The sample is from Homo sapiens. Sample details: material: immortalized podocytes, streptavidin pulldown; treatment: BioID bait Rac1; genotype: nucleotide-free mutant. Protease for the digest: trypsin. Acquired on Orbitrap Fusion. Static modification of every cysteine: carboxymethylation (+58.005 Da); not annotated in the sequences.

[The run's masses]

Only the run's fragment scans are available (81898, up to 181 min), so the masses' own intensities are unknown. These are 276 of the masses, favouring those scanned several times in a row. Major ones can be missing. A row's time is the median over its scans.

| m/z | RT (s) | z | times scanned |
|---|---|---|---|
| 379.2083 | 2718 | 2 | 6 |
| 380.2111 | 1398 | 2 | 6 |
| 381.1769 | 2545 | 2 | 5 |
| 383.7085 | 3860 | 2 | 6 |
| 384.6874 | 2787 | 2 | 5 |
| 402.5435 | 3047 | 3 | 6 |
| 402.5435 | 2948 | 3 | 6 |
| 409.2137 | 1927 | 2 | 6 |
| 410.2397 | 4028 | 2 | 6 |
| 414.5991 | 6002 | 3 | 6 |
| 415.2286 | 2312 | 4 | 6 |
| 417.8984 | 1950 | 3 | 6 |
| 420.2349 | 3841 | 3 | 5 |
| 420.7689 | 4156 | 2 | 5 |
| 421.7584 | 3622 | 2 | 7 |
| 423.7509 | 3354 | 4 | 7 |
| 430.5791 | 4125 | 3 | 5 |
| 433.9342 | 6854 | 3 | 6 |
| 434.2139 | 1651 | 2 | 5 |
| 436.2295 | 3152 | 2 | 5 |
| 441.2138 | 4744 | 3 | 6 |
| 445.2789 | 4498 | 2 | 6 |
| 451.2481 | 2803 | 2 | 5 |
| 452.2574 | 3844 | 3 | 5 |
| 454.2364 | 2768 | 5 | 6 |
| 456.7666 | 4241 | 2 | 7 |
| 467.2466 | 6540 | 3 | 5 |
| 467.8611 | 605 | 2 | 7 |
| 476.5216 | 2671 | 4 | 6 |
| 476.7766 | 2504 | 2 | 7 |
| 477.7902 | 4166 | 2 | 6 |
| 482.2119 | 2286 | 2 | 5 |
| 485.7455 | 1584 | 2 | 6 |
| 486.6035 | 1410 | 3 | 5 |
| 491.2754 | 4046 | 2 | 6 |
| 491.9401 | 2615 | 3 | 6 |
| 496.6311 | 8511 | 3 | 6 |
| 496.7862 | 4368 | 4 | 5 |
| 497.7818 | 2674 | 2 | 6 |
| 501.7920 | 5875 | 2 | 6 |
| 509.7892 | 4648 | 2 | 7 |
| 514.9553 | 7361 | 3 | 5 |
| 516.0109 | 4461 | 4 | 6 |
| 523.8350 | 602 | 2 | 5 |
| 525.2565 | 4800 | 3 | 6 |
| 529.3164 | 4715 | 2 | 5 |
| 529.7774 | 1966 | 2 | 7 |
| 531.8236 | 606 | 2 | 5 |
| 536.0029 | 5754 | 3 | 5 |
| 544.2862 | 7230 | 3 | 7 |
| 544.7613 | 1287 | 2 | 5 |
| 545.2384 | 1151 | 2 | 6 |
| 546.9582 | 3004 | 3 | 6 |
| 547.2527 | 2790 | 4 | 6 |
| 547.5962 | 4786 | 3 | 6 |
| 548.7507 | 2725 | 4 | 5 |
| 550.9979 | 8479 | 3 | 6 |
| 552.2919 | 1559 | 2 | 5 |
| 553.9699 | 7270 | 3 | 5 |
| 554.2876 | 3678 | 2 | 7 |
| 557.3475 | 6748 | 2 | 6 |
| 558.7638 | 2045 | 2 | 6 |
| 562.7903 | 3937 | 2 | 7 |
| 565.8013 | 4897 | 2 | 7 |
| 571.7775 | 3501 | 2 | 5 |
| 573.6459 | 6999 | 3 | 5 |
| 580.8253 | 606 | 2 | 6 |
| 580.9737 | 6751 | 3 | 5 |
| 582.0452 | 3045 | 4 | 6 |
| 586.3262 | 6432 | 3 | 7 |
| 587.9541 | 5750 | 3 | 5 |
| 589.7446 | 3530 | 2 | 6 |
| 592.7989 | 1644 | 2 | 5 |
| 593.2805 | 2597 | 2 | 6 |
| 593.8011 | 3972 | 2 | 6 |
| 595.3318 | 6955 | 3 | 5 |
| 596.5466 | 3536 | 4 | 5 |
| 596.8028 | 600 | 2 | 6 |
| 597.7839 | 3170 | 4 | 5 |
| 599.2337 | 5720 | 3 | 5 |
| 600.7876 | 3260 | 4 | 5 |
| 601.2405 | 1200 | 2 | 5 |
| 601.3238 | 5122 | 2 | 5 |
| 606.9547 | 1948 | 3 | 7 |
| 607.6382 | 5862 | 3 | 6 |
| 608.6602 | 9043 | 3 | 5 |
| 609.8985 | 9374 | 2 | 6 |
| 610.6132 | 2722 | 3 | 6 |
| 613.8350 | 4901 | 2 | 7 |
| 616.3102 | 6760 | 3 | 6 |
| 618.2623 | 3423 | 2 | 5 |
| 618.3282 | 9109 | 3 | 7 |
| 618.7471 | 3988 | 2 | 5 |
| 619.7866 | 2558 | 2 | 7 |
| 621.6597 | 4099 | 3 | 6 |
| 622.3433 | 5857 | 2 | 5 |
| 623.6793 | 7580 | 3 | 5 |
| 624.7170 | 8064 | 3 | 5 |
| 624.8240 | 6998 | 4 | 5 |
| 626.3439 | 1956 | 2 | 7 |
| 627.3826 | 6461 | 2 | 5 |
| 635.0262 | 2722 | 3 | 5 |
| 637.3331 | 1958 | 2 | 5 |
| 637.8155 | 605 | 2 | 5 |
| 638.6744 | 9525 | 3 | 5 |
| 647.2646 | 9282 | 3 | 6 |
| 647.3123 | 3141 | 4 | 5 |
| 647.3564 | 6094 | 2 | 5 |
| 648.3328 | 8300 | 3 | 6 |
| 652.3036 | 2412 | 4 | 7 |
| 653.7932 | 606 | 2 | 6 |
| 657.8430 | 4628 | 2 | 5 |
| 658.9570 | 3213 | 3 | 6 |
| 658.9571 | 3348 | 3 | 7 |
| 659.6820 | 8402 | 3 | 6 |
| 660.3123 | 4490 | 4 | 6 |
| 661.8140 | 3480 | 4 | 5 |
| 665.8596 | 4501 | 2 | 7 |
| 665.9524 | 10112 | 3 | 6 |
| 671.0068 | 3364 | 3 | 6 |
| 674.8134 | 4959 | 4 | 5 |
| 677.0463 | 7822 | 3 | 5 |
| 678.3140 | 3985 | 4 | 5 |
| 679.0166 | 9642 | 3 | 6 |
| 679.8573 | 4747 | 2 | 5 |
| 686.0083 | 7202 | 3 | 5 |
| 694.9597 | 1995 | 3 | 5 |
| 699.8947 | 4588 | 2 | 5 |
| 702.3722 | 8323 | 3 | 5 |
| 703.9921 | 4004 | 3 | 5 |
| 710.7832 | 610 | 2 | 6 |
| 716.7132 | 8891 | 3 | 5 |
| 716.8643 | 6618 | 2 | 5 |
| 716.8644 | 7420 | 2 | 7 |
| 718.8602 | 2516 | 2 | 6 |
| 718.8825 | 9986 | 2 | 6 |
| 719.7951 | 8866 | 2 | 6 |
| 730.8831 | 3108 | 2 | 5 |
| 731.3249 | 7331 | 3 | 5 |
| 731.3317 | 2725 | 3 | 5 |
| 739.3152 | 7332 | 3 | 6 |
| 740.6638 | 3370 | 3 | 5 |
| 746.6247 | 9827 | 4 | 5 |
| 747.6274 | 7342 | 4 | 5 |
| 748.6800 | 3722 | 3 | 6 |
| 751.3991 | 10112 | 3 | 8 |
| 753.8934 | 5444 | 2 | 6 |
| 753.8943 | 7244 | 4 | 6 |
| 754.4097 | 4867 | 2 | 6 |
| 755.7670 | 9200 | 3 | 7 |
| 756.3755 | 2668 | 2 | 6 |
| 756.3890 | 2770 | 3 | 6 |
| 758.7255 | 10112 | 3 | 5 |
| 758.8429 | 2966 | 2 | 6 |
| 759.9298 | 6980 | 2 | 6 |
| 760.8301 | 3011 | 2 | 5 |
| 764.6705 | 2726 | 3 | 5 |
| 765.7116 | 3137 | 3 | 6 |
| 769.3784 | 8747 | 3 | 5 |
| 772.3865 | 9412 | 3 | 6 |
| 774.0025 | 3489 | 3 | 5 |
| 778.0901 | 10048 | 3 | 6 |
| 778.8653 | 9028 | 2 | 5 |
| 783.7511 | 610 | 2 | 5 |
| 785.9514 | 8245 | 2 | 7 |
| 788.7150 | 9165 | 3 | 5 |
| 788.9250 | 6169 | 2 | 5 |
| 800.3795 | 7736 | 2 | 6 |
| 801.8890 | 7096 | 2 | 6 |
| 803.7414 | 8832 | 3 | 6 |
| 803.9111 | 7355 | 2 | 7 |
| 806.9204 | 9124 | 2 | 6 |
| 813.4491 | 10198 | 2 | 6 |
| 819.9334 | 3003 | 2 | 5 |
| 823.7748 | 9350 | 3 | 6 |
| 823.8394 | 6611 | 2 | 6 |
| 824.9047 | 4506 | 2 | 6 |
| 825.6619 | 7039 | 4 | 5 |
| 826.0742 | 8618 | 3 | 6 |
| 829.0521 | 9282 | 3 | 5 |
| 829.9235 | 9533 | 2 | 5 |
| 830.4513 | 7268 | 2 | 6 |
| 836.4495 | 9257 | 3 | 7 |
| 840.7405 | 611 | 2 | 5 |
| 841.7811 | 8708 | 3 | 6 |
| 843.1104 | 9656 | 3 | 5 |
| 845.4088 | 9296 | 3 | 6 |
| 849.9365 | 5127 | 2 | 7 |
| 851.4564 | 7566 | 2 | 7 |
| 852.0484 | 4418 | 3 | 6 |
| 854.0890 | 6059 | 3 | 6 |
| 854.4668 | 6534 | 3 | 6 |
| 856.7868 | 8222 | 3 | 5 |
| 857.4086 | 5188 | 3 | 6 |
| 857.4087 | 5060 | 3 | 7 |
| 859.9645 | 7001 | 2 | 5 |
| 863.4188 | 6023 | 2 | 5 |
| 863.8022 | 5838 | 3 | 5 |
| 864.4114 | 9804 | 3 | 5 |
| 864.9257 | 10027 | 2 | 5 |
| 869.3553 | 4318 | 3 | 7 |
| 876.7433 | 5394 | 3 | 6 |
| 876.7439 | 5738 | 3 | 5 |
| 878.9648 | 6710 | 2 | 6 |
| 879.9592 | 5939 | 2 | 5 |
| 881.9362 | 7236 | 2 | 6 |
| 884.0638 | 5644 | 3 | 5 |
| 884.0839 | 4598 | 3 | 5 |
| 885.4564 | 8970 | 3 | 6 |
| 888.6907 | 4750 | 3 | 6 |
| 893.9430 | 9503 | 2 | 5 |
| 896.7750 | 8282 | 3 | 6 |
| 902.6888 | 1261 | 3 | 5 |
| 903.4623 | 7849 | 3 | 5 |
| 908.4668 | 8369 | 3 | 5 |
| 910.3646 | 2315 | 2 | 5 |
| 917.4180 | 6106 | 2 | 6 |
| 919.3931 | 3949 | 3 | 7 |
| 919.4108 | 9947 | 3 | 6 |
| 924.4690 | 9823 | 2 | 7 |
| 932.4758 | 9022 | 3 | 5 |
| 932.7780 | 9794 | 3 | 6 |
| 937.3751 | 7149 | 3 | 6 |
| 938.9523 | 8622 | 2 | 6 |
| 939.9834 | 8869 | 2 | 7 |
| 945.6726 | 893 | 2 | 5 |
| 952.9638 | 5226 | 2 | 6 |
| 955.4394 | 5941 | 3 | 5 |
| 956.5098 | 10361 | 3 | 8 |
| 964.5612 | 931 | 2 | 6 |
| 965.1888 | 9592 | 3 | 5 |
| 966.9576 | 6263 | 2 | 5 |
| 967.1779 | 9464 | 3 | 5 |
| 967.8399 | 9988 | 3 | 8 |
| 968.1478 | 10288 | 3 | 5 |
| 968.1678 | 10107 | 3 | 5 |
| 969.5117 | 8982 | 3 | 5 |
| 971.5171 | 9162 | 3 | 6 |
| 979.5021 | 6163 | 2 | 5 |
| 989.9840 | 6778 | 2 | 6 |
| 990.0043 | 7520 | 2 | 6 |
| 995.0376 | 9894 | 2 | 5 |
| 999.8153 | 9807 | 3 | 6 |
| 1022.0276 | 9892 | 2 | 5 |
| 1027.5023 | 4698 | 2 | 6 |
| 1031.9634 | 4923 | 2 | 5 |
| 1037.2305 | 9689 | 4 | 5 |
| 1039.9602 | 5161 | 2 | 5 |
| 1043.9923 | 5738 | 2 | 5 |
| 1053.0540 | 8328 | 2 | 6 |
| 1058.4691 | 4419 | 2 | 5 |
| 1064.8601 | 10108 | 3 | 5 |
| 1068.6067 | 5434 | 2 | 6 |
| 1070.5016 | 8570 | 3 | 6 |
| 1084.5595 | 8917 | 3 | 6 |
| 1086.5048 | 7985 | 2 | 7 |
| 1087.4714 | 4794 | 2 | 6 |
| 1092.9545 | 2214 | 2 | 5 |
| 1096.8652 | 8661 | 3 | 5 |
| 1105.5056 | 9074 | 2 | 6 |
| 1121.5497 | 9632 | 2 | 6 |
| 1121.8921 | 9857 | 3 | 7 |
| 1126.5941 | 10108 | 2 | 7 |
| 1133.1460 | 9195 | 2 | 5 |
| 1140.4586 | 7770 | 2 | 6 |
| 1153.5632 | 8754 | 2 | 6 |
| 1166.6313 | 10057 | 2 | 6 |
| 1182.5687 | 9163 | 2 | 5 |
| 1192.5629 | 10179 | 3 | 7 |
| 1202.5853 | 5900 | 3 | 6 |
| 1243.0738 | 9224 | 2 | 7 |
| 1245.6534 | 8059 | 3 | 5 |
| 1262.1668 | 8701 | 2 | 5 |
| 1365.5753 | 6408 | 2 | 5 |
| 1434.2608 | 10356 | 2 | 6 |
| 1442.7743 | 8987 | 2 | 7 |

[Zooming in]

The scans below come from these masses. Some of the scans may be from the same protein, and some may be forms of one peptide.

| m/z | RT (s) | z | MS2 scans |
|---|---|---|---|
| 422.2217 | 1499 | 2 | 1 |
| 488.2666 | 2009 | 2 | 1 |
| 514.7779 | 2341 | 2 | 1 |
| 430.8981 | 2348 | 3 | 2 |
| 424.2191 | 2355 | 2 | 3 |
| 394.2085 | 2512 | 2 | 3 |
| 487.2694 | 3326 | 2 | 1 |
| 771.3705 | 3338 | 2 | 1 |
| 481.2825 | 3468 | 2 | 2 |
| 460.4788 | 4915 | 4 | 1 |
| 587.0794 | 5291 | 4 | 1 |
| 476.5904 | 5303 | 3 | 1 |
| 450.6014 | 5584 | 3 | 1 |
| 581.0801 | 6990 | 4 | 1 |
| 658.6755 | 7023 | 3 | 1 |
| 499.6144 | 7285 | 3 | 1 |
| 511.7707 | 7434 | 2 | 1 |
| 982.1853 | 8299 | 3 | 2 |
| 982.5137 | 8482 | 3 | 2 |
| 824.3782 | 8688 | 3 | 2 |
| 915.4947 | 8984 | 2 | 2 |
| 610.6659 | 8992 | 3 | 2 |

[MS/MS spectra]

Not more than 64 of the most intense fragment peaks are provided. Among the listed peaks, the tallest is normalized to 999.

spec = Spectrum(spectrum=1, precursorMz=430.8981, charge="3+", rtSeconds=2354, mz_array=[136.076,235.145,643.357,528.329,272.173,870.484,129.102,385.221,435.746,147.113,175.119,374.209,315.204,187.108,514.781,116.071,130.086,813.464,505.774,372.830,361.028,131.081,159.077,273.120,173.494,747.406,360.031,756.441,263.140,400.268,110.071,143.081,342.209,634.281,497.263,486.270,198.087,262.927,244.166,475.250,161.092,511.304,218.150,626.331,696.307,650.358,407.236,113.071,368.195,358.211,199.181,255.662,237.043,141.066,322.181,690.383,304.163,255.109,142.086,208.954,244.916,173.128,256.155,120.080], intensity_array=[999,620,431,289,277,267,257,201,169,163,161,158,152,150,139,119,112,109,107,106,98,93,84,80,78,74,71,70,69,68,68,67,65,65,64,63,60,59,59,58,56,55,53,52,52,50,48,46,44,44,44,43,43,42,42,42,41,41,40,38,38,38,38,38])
Matched peaks: 175.12 is y1 +R, 272.17 is y2 +P, 400.27 is y3 +K, 528.33 is y4 +Q, 643.36 is y5 +D, 322.18 is y5 2+, 756.44 is y6 +I, 813.46 is y7 +G, 407.24 is y7 2+, 870.48 is y8 +G, 435.75 is y8 2+, 486.27 is y9 2+ +T, 514.78 is y10 2+ +G, 263.14 is b2 +YV, 511.30 is y4-NH3, 256.16 is y4-NH3 2+, 626.33 is y5-NH3, 505.77 is y10-H2O 2+, 235.15 is a2, 131.08 is internal GT-CO, 141.07 is internal GT-H2O, 159.08 is internal GT, 273.12 is internal GTGG, 136.08 is Y immonium
Sequence: YVGTGGIDQKPR 0.99
From: Cell surface hyaluronidase CEMIP2 (CEMIP2, Q9UHN6)

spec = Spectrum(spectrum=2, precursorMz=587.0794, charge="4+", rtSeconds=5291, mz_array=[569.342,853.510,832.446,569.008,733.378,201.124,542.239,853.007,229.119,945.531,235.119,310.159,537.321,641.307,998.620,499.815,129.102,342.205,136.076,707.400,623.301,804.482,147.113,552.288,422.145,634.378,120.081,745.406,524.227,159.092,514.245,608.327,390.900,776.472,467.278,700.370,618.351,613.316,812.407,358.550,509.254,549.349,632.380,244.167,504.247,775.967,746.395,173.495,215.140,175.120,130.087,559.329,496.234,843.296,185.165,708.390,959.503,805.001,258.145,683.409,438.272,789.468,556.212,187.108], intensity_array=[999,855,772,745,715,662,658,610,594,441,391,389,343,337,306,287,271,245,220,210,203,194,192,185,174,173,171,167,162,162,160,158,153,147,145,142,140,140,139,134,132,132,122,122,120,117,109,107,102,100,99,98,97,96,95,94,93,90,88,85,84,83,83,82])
Matched peaks: 147.11 is y1 +K, 244.17 is y2 +P, 438.27 is y4 +PP, 632.38 is y6 +PP, 998.62 is y9 +PLR, 499.82 is y9 2+, 549.35 is y10 2+ +V, 775.97 is y12 2+ +K[+226.0776]V, 804.48 is y13 2+ +G, 853.01 is y14 2+ +P, 569.01 is y14 3+, 235.12 is b2 +HP, 542.24 is b5 +SGY, 641.31 is b6 +V, 129.10 is y1-H2O, 130.09 is y1-NH3, 524.23 is b5-H2O, 623.30 is b6-H2O, 945.53 is b16-H2O 2+, 514.25 is a5, 613.32 is a6, 504.25 is internal PSGYV, 509.25 is internal PGK[+226.0776], 608.33 is internal VPGK[+226.0776], 136.08 is Y immonium, 569.34 is y14 3+ M+1, 776.47 is y12 2+ M+1, 853.51 is y14 2+ M+1
Sequence: HPSGYVPGK[+226.0776]VVPLRPPPPPK 0.90
From: Cell surface hyaluronidase CEMIP2 (CEMIP2, Q9UHN6)

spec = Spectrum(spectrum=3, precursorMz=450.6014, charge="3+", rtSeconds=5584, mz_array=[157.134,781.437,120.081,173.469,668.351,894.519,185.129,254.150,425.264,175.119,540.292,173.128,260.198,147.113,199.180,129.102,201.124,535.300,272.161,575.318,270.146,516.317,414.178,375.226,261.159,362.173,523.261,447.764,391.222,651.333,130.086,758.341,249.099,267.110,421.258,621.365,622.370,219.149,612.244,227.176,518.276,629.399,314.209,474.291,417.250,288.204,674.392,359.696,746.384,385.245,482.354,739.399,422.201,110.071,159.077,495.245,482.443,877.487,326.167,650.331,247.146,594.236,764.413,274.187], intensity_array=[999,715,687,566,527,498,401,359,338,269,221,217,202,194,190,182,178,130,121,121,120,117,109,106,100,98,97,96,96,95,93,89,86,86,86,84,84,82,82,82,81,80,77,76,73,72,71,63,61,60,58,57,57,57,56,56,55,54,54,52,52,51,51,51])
Matched peaks: 175.12 is y1 +R, 288.20 is y2 +I, 425.26 is y3 +H, 540.29 is y4 +D, 668.35 is y5 +Q, 781.44 is y6 +L, 391.22 is y6 2+, 894.52 is y7 +L, 447.76 is y7 2+, 185.13 is b2 +AL, 523.26 is y4-NH3, 326.17 is y5-NH3 2+, 764.41 is y6-NH3, 877.49 is y7-NH3, 157.13 is a2, 159.08 is internal AS, 173.13 is internal SI-CO, 199.18 is internal IL-CO, 201.12 is internal SI, 227.18 is internal IL, 254.15 is internal LAS-H2O, 272.16 is internal LAS, 314.21 is internal SIL, 385.25 is internal LASI, 110.07 is H immonium
Sequence: ALASILLQDHIR 0.98
From: Atlastin-3 (ATL3, Q6DD88)

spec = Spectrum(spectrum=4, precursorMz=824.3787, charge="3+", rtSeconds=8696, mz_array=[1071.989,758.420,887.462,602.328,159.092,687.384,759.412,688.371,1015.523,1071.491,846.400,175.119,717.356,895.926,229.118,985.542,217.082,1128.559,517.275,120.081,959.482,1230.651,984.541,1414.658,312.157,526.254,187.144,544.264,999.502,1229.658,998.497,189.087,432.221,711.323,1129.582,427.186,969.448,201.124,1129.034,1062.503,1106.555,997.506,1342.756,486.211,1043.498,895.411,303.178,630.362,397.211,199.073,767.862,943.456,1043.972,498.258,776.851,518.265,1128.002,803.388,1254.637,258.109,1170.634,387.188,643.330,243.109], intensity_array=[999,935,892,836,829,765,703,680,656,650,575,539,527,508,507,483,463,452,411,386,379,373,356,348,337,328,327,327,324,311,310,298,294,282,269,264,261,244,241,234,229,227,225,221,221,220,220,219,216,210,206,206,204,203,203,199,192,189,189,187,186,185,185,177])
Matched peaks: 175.12 is y1 +R, 303.18 is y2 +Q, 432.22 is y3 +E, 602.33 is y5 +GI, 717.36 is y6 +D, 846.40 is y7 +E, 959.48 is y8 +L, 1106.56 is y9 +F, 969.45 is y16 2+, 1071.49 is y18 2+ +GF, 217.08 is b2 +DT, 387.19 is b4 +IG, 199.07 is b2-H2O, 312.16 is b3-H2O, 189.09 is a2, 120.08 is F immonium, 1071.99 is y18 2+ M+1
Sequence: DTIGFDTLGHCFFLEDGIEQR 0.99
From: Cell surface hyaluronidase CEMIP2 (CEMIP2, Q9UHN6)
Probable second peptide in the scan: VEESVVNQGWITLQEAGINLDR, 3+, precursor 824.09. Ions: 229.12 is b2, 517.28 is y4, 544.26 is b5, 630.36 is y5, 643.33 is b6, 687.38 is y6, 758.42 is y7, 887.46 is y8, 1015.52 is y9, 1229.66 is y11

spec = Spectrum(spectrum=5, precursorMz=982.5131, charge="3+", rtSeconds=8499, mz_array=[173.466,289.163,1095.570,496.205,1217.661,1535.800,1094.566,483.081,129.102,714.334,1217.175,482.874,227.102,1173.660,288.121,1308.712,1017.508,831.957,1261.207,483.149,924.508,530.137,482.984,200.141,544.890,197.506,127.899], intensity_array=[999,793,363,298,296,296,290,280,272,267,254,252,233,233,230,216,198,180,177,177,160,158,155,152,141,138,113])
Matched peaks: 289.16 is y2 +NR, 714.33 is y5 +FYN[+0.9840], 1094.57 is y9, 1308.71 is y11 +LT, 831.96 is y14 2+ +KPE, 227.10 is b2 +EP, 496.21 is b5-H2O, 288.12 is internal TGE, 1095.57 is y9 M+1
Sequence: EPTGESSGLQLLAKPELTPLGIFYN[+0.9840]NR 0.60; alternatively none of these 0.40
From: Cell surface hyaluronidase CEMIP2 (CEMIP2, Q9UHN6), if the peptide is right

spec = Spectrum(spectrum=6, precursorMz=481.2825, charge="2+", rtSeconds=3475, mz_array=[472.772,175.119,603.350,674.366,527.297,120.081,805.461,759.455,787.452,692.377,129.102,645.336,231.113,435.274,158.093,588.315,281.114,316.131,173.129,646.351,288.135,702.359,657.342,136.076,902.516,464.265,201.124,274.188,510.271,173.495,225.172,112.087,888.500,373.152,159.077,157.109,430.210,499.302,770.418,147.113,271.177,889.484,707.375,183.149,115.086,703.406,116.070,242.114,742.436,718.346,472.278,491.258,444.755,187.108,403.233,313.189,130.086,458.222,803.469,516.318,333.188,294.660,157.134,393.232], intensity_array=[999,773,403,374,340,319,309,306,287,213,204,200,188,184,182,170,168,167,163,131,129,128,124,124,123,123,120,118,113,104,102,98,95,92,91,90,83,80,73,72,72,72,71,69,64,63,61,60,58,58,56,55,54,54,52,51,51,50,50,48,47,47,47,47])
Matched peaks: 175.12 is y1 +R, 435.27 is y3 +FL, 692.38 is y5 +QE, 805.46 is y6 +L, 403.23 is y6 2+, 527.30 is b4, 674.37 is b5 +F, 787.45 is b6 +L, 157.11 is y1-H2O, 158.09 is y1-NH3, 271.18 is y2-NH3, 510.27 is b4-NH3, 657.34 is b5-NH3, 770.42 is b6-NH3, 499.30 is a4, 759.46 is a6, 472.28 is precursor-H2O 2+, 472.77 is precursor-NH3 2+, 112.09 is R-NH3 immonium, 120.08 is F immonium
Sequence: RLQEFLR 0.99
From: Cell surface hyaluronidase CEMIP2 (CEMIP2, Q9UHN6)

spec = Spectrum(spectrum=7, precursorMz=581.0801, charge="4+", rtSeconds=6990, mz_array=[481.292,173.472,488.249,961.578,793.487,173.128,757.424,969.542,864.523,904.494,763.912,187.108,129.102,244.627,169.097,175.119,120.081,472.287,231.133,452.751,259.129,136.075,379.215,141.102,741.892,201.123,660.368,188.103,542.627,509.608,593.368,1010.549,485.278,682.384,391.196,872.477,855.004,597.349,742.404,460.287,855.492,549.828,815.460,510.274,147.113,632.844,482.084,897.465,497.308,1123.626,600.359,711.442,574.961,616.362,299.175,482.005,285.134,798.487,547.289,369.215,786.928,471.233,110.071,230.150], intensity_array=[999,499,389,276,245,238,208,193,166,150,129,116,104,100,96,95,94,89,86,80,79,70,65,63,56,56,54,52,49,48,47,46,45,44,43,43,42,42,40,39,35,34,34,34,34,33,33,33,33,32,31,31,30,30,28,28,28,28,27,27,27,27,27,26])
Matched peaks: 175.12 is y1 +R, 391.20 is y3 +TD, 488.25 is y4 +P, 244.63 is y4 2+, 815.46 is y7 +TLL, 872.48 is y8 +G, 969.54 is y9 +P, 485.28 is y9 2+, 855.00 is y16 2+, 897.47 is b8, 1010.55 is b9 +L, 1123.63 is b10 +L, 188.10 is a2, 110.07 is H immonium, 120.08 is F immonium
Sequence: NTLFHNLGLLTKPGTLLPTDR 0.99
From: Cell surface hyaluronidase CEMIP2 (CEMIP2, Q9UHN6)
Probable second peptide in the scan: SLPASLSFLVK, 2+, precursor 581.35. Ions: 147.11 is y1, 201.12 is b2, 369.22 is b4, 593.37 is y5, 793.49 is y7, 864.52 is y8, 961.58 is y9

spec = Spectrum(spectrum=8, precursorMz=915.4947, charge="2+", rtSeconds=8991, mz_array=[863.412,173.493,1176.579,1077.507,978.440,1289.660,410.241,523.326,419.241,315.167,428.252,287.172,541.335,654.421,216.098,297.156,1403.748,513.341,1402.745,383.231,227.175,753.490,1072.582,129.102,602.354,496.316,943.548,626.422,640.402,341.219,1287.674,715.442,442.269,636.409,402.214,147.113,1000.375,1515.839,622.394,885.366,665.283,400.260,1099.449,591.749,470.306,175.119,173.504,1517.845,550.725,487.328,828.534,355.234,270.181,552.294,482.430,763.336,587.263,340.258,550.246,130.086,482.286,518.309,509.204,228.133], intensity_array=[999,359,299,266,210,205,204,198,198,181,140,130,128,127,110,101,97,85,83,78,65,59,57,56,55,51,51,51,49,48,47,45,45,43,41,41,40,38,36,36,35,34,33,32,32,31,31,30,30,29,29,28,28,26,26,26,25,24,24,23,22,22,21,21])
Matched peaks: 175.12 is y1 +R, 419.24 is y3 +PF, 518.31 is y4 +V, 863.41 is y7 +PCS, 978.44 is y8 +D, 1077.51 is y9 +V, 1176.58 is y10 +V, 1289.66 is y11 +L, 1402.75 is y12 +L, 1515.84 is y13 +L, 216.10 is b3 +SAG, 315.17 is b4 +V, 428.25 is b5 +L, 541.34 is b6 +L, 654.42 is b7 +L, 753.49 is b8 +V, 402.21 is y3-NH3, 297.16 is b4-H2O, 410.24 is b5-H2O, 523.33 is b6-H2O, 636.41 is b7-H2O, 287.17 is a4, 400.26 is a5, 513.34 is a6, 626.42 is a7, 227.18 is internal LL, 228.13 is internal AGV, 270.18 is internal GVL, 340.26 is internal LLL, 341.22 is internal AGVL, 1403.75 is y12 M+1
Sequence: SAGVLLLVVDPCSVPFR 0.99
From: Cell surface hyaluronidase CEMIP2 (CEMIP2, Q9UHN6)

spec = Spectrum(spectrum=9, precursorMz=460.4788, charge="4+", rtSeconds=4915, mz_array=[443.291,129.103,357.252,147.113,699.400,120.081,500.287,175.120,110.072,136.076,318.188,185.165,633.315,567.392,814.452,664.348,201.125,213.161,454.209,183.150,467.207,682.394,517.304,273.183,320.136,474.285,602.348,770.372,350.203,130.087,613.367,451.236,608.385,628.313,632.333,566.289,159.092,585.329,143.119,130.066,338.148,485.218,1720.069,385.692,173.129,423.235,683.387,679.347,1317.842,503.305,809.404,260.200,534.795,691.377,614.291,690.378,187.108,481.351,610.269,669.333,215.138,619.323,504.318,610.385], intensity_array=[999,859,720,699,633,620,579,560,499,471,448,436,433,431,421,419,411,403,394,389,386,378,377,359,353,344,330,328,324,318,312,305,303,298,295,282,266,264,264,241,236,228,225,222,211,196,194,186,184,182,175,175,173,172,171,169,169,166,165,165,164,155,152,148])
Matched peaks: 175.12 is y1 +R, 633.32 is y5, 770.37 is y6 +H, 385.69 is y6 2+, 628.31 is y11 2+, 338.15 is b3 +[+27.9949]-HAT, 485.22 is b4 +F, 669.33 is y12-NH3 2+, 320.14 is b3-H2O, 467.21 is b4-H2O, 110.07 is H immonium, 120.08 is F immonium
Sequence: [+27.9949]-HATFVDGLSIHHSFSR 0.40; alternatively none of these 0.60
From: Cell surface hyaluronidase CEMIP2 (CEMIP2, Q9UHN6), if the peptide is right

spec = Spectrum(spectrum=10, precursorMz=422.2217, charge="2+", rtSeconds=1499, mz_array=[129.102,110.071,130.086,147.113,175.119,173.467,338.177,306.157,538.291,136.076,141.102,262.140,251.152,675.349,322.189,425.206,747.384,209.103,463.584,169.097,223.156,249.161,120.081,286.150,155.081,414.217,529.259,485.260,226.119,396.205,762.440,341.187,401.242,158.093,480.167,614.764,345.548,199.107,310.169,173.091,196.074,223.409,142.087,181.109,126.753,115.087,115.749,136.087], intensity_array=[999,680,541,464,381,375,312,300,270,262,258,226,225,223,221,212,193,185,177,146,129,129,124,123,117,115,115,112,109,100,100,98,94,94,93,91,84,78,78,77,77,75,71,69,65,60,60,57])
Matched peaks: 147.11 is y1 +K, 262.14 is y2 +D, 425.21 is y3 +Y, 538.29 is y4 +L, 675.35 is y5 +H, 338.18 is y5 2+, 169.10 is b2 +PA, 306.16 is b3 +H, 129.10 is y1-H2O, 130.09 is y1-NH3, 141.10 is a2, 181.11 is internal AH-CO, 209.10 is internal AH, 223.16 is internal HL-CO, 251.15 is internal HL, 322.19 is internal AHL, 414.22 is internal HLY, 110.07 is H immonium, 136.08 is Y immonium
Sequence: PAHLYDK 0.98
From: Cell surface hyaluronidase CEMIP2 (CEMIP2, Q9UHN6)

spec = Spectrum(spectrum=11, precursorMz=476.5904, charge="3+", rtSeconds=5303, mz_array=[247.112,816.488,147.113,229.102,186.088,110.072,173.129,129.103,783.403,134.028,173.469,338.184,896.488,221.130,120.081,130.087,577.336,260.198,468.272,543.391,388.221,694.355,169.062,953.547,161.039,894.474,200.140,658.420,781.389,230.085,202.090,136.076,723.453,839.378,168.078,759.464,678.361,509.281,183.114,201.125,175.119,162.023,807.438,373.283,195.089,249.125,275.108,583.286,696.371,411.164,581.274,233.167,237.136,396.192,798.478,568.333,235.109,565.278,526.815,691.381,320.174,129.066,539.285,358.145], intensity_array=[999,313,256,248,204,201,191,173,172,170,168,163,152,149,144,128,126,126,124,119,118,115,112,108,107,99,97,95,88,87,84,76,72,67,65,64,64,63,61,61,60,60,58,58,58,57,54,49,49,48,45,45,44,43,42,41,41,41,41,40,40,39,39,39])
Matched peaks: 147.11 is y1 +K, 260.20 is y2 +I, 373.28 is y3 +L, 543.39 is y5 +GL, 658.42 is y6 +N[+0.9840], 759.46 is y7 +T, 816.49 is y8 +G, 953.55 is y9 +H, 526.82 is y10 2+ +V, 577.34 is y11 2+ +T, 275.11 is b2 +CI, 129.10 is y1-H2O, 130.09 is y1-NH3, 798.48 is y8-H2O, 468.27 is y9-H2O 2+, 568.33 is y11-H2O 2+, 358.15 is b3-H2O, 134.03 is a1, 247.11 is a2, 173.13 is internal TV-CO, 183.11 is internal TV-H2O, 195.09 is internal HG, 201.13 is internal TV, 237.14 is internal VH, 320.17 is internal TVH-H2O, 338.18 is internal TVH, 411.16 is internal HGTN[+0.9840], 110.07 is H immonium
Sequence: CITVHGTN[+0.9840]GLLIK 0.99
From: Cell surface hyaluronidase CEMIP2 (CEMIP2, Q9UHN6)

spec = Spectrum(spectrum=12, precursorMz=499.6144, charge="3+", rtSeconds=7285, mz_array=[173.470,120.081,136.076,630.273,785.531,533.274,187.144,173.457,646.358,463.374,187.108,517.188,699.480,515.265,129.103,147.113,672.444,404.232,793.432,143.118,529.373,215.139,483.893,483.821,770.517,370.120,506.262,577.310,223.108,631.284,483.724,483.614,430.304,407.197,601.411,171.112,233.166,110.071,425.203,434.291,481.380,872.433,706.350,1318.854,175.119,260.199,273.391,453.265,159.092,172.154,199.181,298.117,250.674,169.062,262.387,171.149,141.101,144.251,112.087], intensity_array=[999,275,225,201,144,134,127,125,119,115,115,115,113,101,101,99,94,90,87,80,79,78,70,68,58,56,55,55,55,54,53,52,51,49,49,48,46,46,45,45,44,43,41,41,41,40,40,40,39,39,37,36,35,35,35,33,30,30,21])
Matched peaks: 147.11 is y1 +K, 260.20 is y2 +L, 430.30 is y4 +AV, 529.37 is y5 +V, 699.48 is y7 +GI, 770.52 is y8 +A, 434.29 is y9 2+ +P, 370.12 is b3 +AHC, 517.19 is b4 +F, 630.27 is b5 +L, 129.10 is y1-H2O, 110.07 is H immonium, 120.08 is F immonium
Sequence: AHCFLPAGIVAVLK 0.99
From: Protein ecdysoneless homolog (ECD, O95905)

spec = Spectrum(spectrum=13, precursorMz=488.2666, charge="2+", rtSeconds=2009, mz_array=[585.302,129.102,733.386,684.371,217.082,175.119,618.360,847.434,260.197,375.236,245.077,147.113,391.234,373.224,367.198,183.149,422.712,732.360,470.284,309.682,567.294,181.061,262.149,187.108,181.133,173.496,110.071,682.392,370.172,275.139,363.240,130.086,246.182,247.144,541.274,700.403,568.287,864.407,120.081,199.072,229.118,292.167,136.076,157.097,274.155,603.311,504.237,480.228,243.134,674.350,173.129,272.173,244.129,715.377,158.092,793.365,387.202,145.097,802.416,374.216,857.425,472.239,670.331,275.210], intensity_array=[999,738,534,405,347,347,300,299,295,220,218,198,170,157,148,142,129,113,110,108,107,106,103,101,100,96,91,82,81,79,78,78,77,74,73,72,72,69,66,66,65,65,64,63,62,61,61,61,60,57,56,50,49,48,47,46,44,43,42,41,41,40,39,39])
Matched peaks: 175.12 is y1 +R, 387.20 is y3 +PD, 585.30 is y5 +PT, 684.37 is y6 +V, 847.43 is y7 +Y, 292.17 is b2 +KY, 391.23 is b3 +V, 158.09 is y1-NH3, 370.17 is y3-NH3, 567.29 is y5-H2O, 274.16 is b2-H2O, 275.14 is b2-NH3, 373.22 is b3-H2O, 363.24 is a3, 136.08 is Y immonium
Sequence: KYVPTPDR 0.99
From: Cell surface hyaluronidase CEMIP2 (CEMIP2, Q9UHN6)

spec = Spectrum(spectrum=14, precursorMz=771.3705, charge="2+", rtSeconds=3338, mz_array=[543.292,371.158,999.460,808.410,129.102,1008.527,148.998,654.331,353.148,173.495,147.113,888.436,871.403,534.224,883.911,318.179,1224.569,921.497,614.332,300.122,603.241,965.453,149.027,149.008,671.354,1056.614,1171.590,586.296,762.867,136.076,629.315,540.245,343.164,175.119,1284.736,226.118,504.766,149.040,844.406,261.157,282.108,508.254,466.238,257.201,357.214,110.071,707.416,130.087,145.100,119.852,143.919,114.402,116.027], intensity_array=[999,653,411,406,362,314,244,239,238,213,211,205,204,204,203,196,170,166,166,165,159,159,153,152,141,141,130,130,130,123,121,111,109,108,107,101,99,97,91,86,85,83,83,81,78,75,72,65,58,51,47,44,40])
Matched peaks: 147.11 is y1 +K, 261.16 is y2 +N, 318.18 is y3 +G, 543.29 is y5 +PQ, 671.35 is y6 +Q, 808.41 is y7 +H, 921.50 is y8 +L, 1008.53 is y9 +S, 504.77 is y9 2+, 1171.59 is y10 +Y, 586.30 is y10 2+, 300.12 is b3 +[-17.0265]-QST, 371.16 is b4 +A, 534.22 is b5 +Y, 871.40 is b8 +SLH, 999.46 is b9 +Q, 1224.57 is b11 +PQ, 129.10 is y1-H2O, 130.09 is y1-NH3, 654.33 is y6-NH3, 282.11 is b3-H2O, 353.15 is b4-H2O, 603.24 is b6-H2O, 540.25 is b10-NH3 2+, 343.16 is a4, 762.87 is precursor-NH3 2+, 226.12 is internal QP, 110.07 is H immonium, 136.08 is Y immonium
Sequence: [-17.0265]-QSTAYSLHQPQGNK 0.99
From: Arf-GAP with SH3 domain, ANK repeat and PH domain-containing protein 2 (ASAP2, O43150)

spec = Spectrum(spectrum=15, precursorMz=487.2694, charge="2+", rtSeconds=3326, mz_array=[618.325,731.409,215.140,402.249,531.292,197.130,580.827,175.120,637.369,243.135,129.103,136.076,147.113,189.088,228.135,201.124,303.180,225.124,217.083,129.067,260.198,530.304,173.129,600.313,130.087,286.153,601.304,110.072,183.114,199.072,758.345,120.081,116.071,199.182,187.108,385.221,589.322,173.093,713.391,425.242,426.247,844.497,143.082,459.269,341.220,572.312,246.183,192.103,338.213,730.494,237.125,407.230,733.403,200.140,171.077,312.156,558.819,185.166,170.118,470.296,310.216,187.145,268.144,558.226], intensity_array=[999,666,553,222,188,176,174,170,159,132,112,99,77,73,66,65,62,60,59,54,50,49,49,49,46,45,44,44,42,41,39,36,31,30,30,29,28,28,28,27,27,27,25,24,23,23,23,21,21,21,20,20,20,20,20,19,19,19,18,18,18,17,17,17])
Matched peaks: 175.12 is y1 +R, 303.18 is y2 +Q, 402.25 is y3 +V, 531.29 is y4 +E, 618.33 is y5 +S, 731.41 is y6 +I, 844.50 is y7 +I, 243.14 is b2 +EI, 286.15 is y2-NH3, 385.22 is y3-NH3, 600.31 is y5-H2O, 601.30 is y5-NH3, 225.12 is b2-H2O, 338.21 is b3-H2O, 425.24 is b4-H2O, 215.14 is a2, 173.13 is internal IS-CO, 183.11 is internal IS-H2O, 189.09 is internal SE-CO, 199.07 is internal SE-H2O, 200.14 is internal VQ-CO, 201.12 is internal IS, 217.08 is internal SE, 228.14 is internal VQ
Sequence: EIISEVQR 0.99
From: Arf-GAP with SH3 domain, ANK repeat and PH domain-containing protein 2 (ASAP2, O43150)

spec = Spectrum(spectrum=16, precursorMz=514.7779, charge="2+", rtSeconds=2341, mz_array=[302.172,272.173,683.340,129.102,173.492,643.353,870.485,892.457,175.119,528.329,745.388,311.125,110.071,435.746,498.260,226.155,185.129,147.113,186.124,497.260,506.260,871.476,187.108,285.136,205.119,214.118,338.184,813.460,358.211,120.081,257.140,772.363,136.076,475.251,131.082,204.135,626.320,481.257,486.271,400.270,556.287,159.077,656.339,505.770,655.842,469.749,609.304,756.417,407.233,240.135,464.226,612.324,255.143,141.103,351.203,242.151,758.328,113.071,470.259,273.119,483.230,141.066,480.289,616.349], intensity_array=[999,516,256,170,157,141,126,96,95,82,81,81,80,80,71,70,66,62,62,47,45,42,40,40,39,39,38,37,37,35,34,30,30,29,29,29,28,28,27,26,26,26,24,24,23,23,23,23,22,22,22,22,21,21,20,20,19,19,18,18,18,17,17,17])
Relative to scan 1, the neutral mass is about 262.13 Da lighter. The peaks in common include that scan's y3, y4, y5, y7, y7 2+, y8, y8 2+ and y9 2+.
Matched peaks: 175.12 is y1 +R, 272.17 is y2 +P, 400.27 is y3 +K, 528.33 is y4 +Q, 643.35 is y5 +D, 813.46 is y7 +GI, 407.23 is y7 2+, 870.49 is y8 +G, 435.75 is y8 2+, 486.27 is y9 2+ +T, 159.08 is b2 +GT, 273.12 is b4 +GG, 255.14 is y2-NH3, 626.32 is y5-NH3, 141.07 is b2-H2O, 131.08 is a2, 505.77 is precursor-H2O 2+, 506.26 is precursor-NH3 2+
Sequence: GTGGIDQKPR 0.99
From: Cell surface hyaluronidase CEMIP2 (CEMIP2, Q9UHN6)

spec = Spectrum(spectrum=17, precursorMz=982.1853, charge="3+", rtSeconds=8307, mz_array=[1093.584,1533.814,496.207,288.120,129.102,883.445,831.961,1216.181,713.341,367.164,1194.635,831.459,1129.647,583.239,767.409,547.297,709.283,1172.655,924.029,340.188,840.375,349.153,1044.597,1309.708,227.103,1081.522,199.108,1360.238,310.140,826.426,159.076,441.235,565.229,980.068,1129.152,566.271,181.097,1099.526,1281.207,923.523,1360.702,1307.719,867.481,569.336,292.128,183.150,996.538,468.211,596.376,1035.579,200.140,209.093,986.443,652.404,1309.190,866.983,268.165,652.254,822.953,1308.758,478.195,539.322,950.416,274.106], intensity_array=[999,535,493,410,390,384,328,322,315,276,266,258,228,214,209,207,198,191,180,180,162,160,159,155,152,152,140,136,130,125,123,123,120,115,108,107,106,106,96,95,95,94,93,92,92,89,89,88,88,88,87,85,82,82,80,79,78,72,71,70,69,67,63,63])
Matched peaks: 566.27 is y4, 713.34 is y5 +F, 826.43 is y6 +I, 883.45 is y7 +G, 996.54 is y8 +L, 1093.58 is y9 +P, 547.30 is y9 2+, 1194.64 is y10 +T, 1307.72 is y11 +L, 1533.81 is y13 +PE, 767.41 is y13 2+, 831.46 is y14 2+ +K, 866.98 is y15 2+ +A, 923.52 is y16 2+ +L, 980.07 is y17 2+ +L, 1129.15 is y20 2+ +GLQ, 1172.66 is y21 2+ +S, 1216.18 is y22 2+ +S, 1309.19 is y24 2+ +GE, 227.10 is b2 +EP, 986.44 is b10, 1099.53 is b11 +L, 822.95 is y14-NH3 2+, 1035.58 is y18-NH3 2+, 209.09 is b2-H2O, 310.14 is b3-H2O, 367.16 is b4-H2O, 496.21 is b5-H2O, 583.24 is b6-H2O, 840.38 is b9-H2O, 1081.52 is b11-H2O, 199.11 is a2, 159.08 is internal TG, 200.14 is internal AK, 268.17 is internal PLG, 274.11 is internal GES, 288.12 is internal TGE, 340.19 is internal PEL, 441.24 is internal PELT, 831.96 is y14 2+ M+1, 867.48 is y15 2+ M+1, 924.03 is y16 2+ M+1, 1129.65 is y20 2+ M+1
Sequence: EPTGESSGLQLLAKPELTPLGIFYNNR 0.99
From: Cell surface hyaluronidase CEMIP2 (CEMIP2, Q9UHN6)

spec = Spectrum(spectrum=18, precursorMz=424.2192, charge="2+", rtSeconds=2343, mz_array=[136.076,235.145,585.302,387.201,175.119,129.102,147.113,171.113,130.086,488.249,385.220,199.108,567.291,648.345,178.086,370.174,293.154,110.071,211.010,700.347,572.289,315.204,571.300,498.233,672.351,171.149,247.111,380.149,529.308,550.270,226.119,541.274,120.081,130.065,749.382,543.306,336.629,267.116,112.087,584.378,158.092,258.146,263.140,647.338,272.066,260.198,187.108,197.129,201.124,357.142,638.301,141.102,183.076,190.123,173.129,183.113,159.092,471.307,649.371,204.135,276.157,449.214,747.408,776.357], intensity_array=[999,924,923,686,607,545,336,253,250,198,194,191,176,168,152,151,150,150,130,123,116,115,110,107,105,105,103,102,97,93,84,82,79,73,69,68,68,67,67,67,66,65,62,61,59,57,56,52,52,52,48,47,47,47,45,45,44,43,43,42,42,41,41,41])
Against scan 13, the neutral mass is about 128.09 Da lighter. Recurring here: that scan's y1, y3 and y5. Moved by the same mass: scan 13's b3 to 263.14 (b2 here).
Matched peaks: 175.12 is y1 +R, 387.20 is y3 +PD, 488.25 is y4 +T, 585.30 is y5 +P, 293.15 is y5 2+, 263.14 is b2 +YV, 158.09 is y1-NH3, 370.17 is y3-NH3, 567.29 is y5-H2O, 235.15 is a2, 171.11 is internal PT-CO, 197.13 is internal VP, 199.11 is internal PT, 112.09 is R-NH3 immonium, 136.08 is Y immonium
Sequence: YVPTPDR 0.85; alternatively none of these 0.15
From: Cell surface hyaluronidase CEMIP2 (CEMIP2, Q9UHN6)

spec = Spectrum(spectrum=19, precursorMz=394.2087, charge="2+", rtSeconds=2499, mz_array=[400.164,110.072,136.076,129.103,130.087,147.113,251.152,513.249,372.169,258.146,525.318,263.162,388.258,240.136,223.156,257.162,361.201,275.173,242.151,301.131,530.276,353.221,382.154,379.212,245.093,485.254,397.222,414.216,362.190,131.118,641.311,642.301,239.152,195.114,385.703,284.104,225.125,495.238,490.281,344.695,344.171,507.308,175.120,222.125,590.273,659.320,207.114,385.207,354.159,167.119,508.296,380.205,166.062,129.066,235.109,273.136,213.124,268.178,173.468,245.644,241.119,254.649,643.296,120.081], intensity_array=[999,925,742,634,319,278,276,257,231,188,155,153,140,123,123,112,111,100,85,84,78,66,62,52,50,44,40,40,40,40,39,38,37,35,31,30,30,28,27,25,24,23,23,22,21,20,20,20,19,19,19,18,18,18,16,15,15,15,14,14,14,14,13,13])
Matched peaks: 147.11 is y1 +K, 388.26 is y4 +AGL, 525.32 is y5 +H, 263.16 is y5 2+, 344.70 is y6 2+ +Y, 400.16 is b3 +[+27.9949]-AYH, 641.31 is b6 +AGL, 129.10 is y1-H2O, 130.09 is y1-NH3, 508.30 is y5-NH3, 254.65 is y5-NH3 2+, 245.09 is b2-H2O, 382.15 is b3-H2O, 235.11 is a2, 372.17 is a3, 385.21 is precursor-H2O 2+, 129.07 is internal AG, 242.15 is internal AGL, 273.14 is internal YH-CO, 301.13 is internal YH, 379.21 is internal HAGL, 110.07 is H immonium, 136.08 is Y immonium
Sequence: [+27.9949]-AYHAGLK 0.80; alternatively none of these 0.20
From: ATP-dependent DNA helicase Q5 (RECQL5, O94762), if the peptide is right

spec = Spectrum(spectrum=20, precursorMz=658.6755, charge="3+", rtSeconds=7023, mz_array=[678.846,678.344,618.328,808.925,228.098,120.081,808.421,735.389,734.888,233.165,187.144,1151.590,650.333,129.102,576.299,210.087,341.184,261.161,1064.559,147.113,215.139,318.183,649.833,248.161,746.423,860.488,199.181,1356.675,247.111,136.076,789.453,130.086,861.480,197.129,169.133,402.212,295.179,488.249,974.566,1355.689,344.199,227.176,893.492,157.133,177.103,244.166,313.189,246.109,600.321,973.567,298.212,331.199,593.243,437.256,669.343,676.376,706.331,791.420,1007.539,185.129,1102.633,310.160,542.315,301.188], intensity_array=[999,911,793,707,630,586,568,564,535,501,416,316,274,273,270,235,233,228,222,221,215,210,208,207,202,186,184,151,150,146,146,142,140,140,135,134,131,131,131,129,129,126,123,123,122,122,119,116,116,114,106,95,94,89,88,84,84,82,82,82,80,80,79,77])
Matched peaks: 147.11 is y1 +K, 248.16 is y2 +T, 618.33 is y5 +PSW, 746.42 is y6 +K, 893.49 is y7 +F, 1007.54 is y8 +N, 1064.56 is y9 +G, 1151.59 is y10 +S, 576.30 is y10 2+, 649.83 is y11 2+ +F, 1355.69 is y12 +G, 678.34 is y12 2+, 734.89 is y13 2+ +L, 808.42 is y14 2+ +F, 246.11 is b3 +GST, 676.38 is b7, 678.85 is b13 2+, 129.10 is y1-H2O, 130.09 is y1-NH3, 600.32 is y5-H2O, 669.34 is y12-H2O 2+, 228.10 is b3-H2O, 341.18 is b4-H2O, 488.25 is b5-H2O, 187.14 is internal TI-CO, 197.13 is internal TI-H2O, 215.14 is internal TI, 233.17 is internal IF-CO, 261.16 is internal IF, 295.18 is internal KPS-H2O, 313.19 is internal KPS, 318.18 is internal FLG, 120.08 is F immonium, 650.33 is y11 2+ M+1, 735.39 is y13 2+ M+1, 808.93 is y14 2+ M+1
Sequence: GSTIFLGFSGNFKPSWTK 0.99
From: Cell surface hyaluronidase CEMIP2 (CEMIP2, Q9UHN6)

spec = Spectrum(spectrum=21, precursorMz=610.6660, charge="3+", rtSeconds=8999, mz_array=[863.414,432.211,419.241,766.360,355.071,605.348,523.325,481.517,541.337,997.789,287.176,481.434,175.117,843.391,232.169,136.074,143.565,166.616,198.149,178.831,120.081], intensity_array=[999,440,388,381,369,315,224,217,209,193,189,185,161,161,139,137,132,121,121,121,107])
The same neutral mass as scan 8, at another charge and at about the same time. Shared peaks include that scan's b6, y1, y3 and y7.
Matched peaks: 175.12 is y1 +R, 419.24 is y3 +PF, 605.35 is y5 +SV, 766.36 is y6 +C, 863.41 is y7 +P, 432.21 is y7 2+, 541.34 is b6, 523.33 is b6-H2O, 120.08 is F immonium
Sequence: SAGVLLLVVDPCSVPFR 0.90
From: Cell surface hyaluronidase CEMIP2 (CEMIP2, Q9UHN6)

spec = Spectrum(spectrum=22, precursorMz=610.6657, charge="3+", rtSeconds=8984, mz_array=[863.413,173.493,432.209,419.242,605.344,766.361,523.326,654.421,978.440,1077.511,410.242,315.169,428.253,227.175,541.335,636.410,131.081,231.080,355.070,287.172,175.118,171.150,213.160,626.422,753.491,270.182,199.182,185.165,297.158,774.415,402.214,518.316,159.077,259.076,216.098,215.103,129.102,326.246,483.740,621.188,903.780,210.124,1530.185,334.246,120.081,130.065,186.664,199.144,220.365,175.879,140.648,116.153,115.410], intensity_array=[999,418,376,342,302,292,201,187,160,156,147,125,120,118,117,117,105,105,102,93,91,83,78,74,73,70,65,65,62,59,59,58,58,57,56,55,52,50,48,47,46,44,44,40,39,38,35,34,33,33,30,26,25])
The same neutral mass as scan 8, at another charge and at about the same time. The peaks in common include that scan's b7, b8, y1, y3, y4, y7, y8 and y9.
Matched peaks: 175.12 is y1 +R, 419.24 is y3 +PF, 210.12 is y3 2+, 518.32 is y4 +V, 605.34 is y5 +S, 766.36 is y6 +C, 863.41 is y7 +P, 432.21 is y7 2+, 978.44 is y8 +D, 1077.51 is y9 +V, 159.08 is b2 +SA, 216.10 is b3 +G, 315.17 is b4 +V, 428.25 is b5 +L, 541.34 is b6 +L, 654.42 is b7 +L, 753.49 is b8 +V, 402.21 is y3-NH3, 297.16 is b4-H2O, 410.24 is b5-H2O, 523.33 is b6-H2O, 636.41 is b7-H2O, 131.08 is a2, 287.17 is a4, 626.42 is a7, 171.15 is internal VV-CO, 185.17 is internal VL-CO, 199.14 is internal VV, 199.18 is internal LL-CO, 213.16 is internal VL, 215.10 is internal VD, 227.18 is internal LL, 231.08 is internal PC-CO, 259.08 is internal PC, 270.18 is internal GVL, 326.25 is internal VLL, 120.08 is F immonium
Sequence: SAGVLLLVVDPCSVPFR 0.99
From: Cell surface hyaluronidase CEMIP2 (CEMIP2, Q9UHN6)

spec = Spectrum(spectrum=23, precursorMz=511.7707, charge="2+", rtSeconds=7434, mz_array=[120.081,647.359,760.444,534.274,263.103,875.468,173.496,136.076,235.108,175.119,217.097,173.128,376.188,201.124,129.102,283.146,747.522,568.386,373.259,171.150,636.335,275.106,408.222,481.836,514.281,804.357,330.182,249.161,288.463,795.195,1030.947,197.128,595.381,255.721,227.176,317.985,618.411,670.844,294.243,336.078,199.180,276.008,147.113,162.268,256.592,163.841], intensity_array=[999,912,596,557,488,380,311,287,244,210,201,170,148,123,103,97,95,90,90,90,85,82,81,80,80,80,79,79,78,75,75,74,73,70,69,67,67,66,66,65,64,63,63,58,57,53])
Matched peaks: 175.12 is y1 +R, 373.26 is y3 +VV, 534.27 is y4 +C, 647.36 is y5 +L, 760.44 is y6 +I, 875.47 is y7 +D, 263.10 is b2 +FD, 376.19 is b3 +I, 235.11 is a2, 199.18 is internal IL-CO, 227.18 is internal IL, 275.11 is internal LC, 120.08 is F immonium
Sequence: FDILCVVR 0.99
From: DNA replication licensing factor MCM2 (MCM2, P49736)

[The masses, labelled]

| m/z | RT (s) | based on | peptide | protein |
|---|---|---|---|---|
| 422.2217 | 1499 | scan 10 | PAHLYDK | CEMIP2 |
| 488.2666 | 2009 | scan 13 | KYVPTPDR | CEMIP2 |
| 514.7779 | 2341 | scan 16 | GTGGIDQKPR | CEMIP2 |
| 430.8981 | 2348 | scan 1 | YVGTGGIDQKPR | CEMIP2 |
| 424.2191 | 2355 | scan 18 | YVPTPDR | CEMIP2 |
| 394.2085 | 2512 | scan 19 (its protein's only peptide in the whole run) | [+27.9949]-AYHAGLK (uncertain) | RECQL5, if the peptide is right (rests on one peptide) |
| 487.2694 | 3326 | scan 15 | EIISEVQR | ASAP2 |
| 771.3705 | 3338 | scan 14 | [-17.0265]-QSTAYSLHQPQGNK | ASAP2 |
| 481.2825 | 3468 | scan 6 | RLQEFLR | CEMIP2 |
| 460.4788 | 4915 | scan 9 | [+27.9949]-HATFVDGLSIHHSFSR (only a guess) | CEMIP2, if the peptide is right |
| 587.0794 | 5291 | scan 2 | HPSGYVPGK[+226.0776]VVPLRPPPPPK | CEMIP2 |
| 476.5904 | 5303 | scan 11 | CITVHGTN[+0.9840]GLLIK | CEMIP2 |
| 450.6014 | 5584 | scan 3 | ALASILLQDHIR | ATL3 |
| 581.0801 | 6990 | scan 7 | NTLFHNLGLLTKPGTLLPTDR | CEMIP2 |
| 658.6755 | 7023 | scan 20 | GSTIFLGFSGNFKPSWTK | CEMIP2 |
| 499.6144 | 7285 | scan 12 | AHCFLPAGIVAVLK | ECD |
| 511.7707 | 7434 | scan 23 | FDILCVVR | MCM2 |
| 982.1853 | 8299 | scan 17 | EPTGESSGLQLLAKPELTPLGIFYNNR | CEMIP2 |
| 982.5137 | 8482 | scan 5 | EPTGESSGLQLLAKPELTPLGIFYN[+0.9840]NR (uncertain) | CEMIP2, if the peptide is right |
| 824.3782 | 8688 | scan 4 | DTIGFDTLGHCFFLEDGIEQR | CEMIP2 |
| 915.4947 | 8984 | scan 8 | SAGVLLLVVDPCSVPFR | CEMIP2 |
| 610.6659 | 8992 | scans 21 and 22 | SAGVLLLVVDPCSVPFR | CEMIP2 |

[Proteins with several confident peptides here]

- Scans 1, 2, 4, 6, 7, 8, 10, 11, 13, 16, 17, 18, 20, 21 and 22: 13 peptides of Cell surface hyaluronidase CEMIP2 (CEMIP2, Q9UHN6). These scans cover residues 23-42, 296-302, 581-635, 694-720, 847-858, 887-894, 1242-1258 and 1312-1336 of its 1383 residues. Scans 5 and 9 may belong here too.
- Scans 14 and 15: 2 peptides of Arf-GAP with SH3 domain, ANK repeat and PH domain-containing protein 2 (ASAP2, O43150). These scans cover residues 289-302 and 422-429 of its 1006 residues.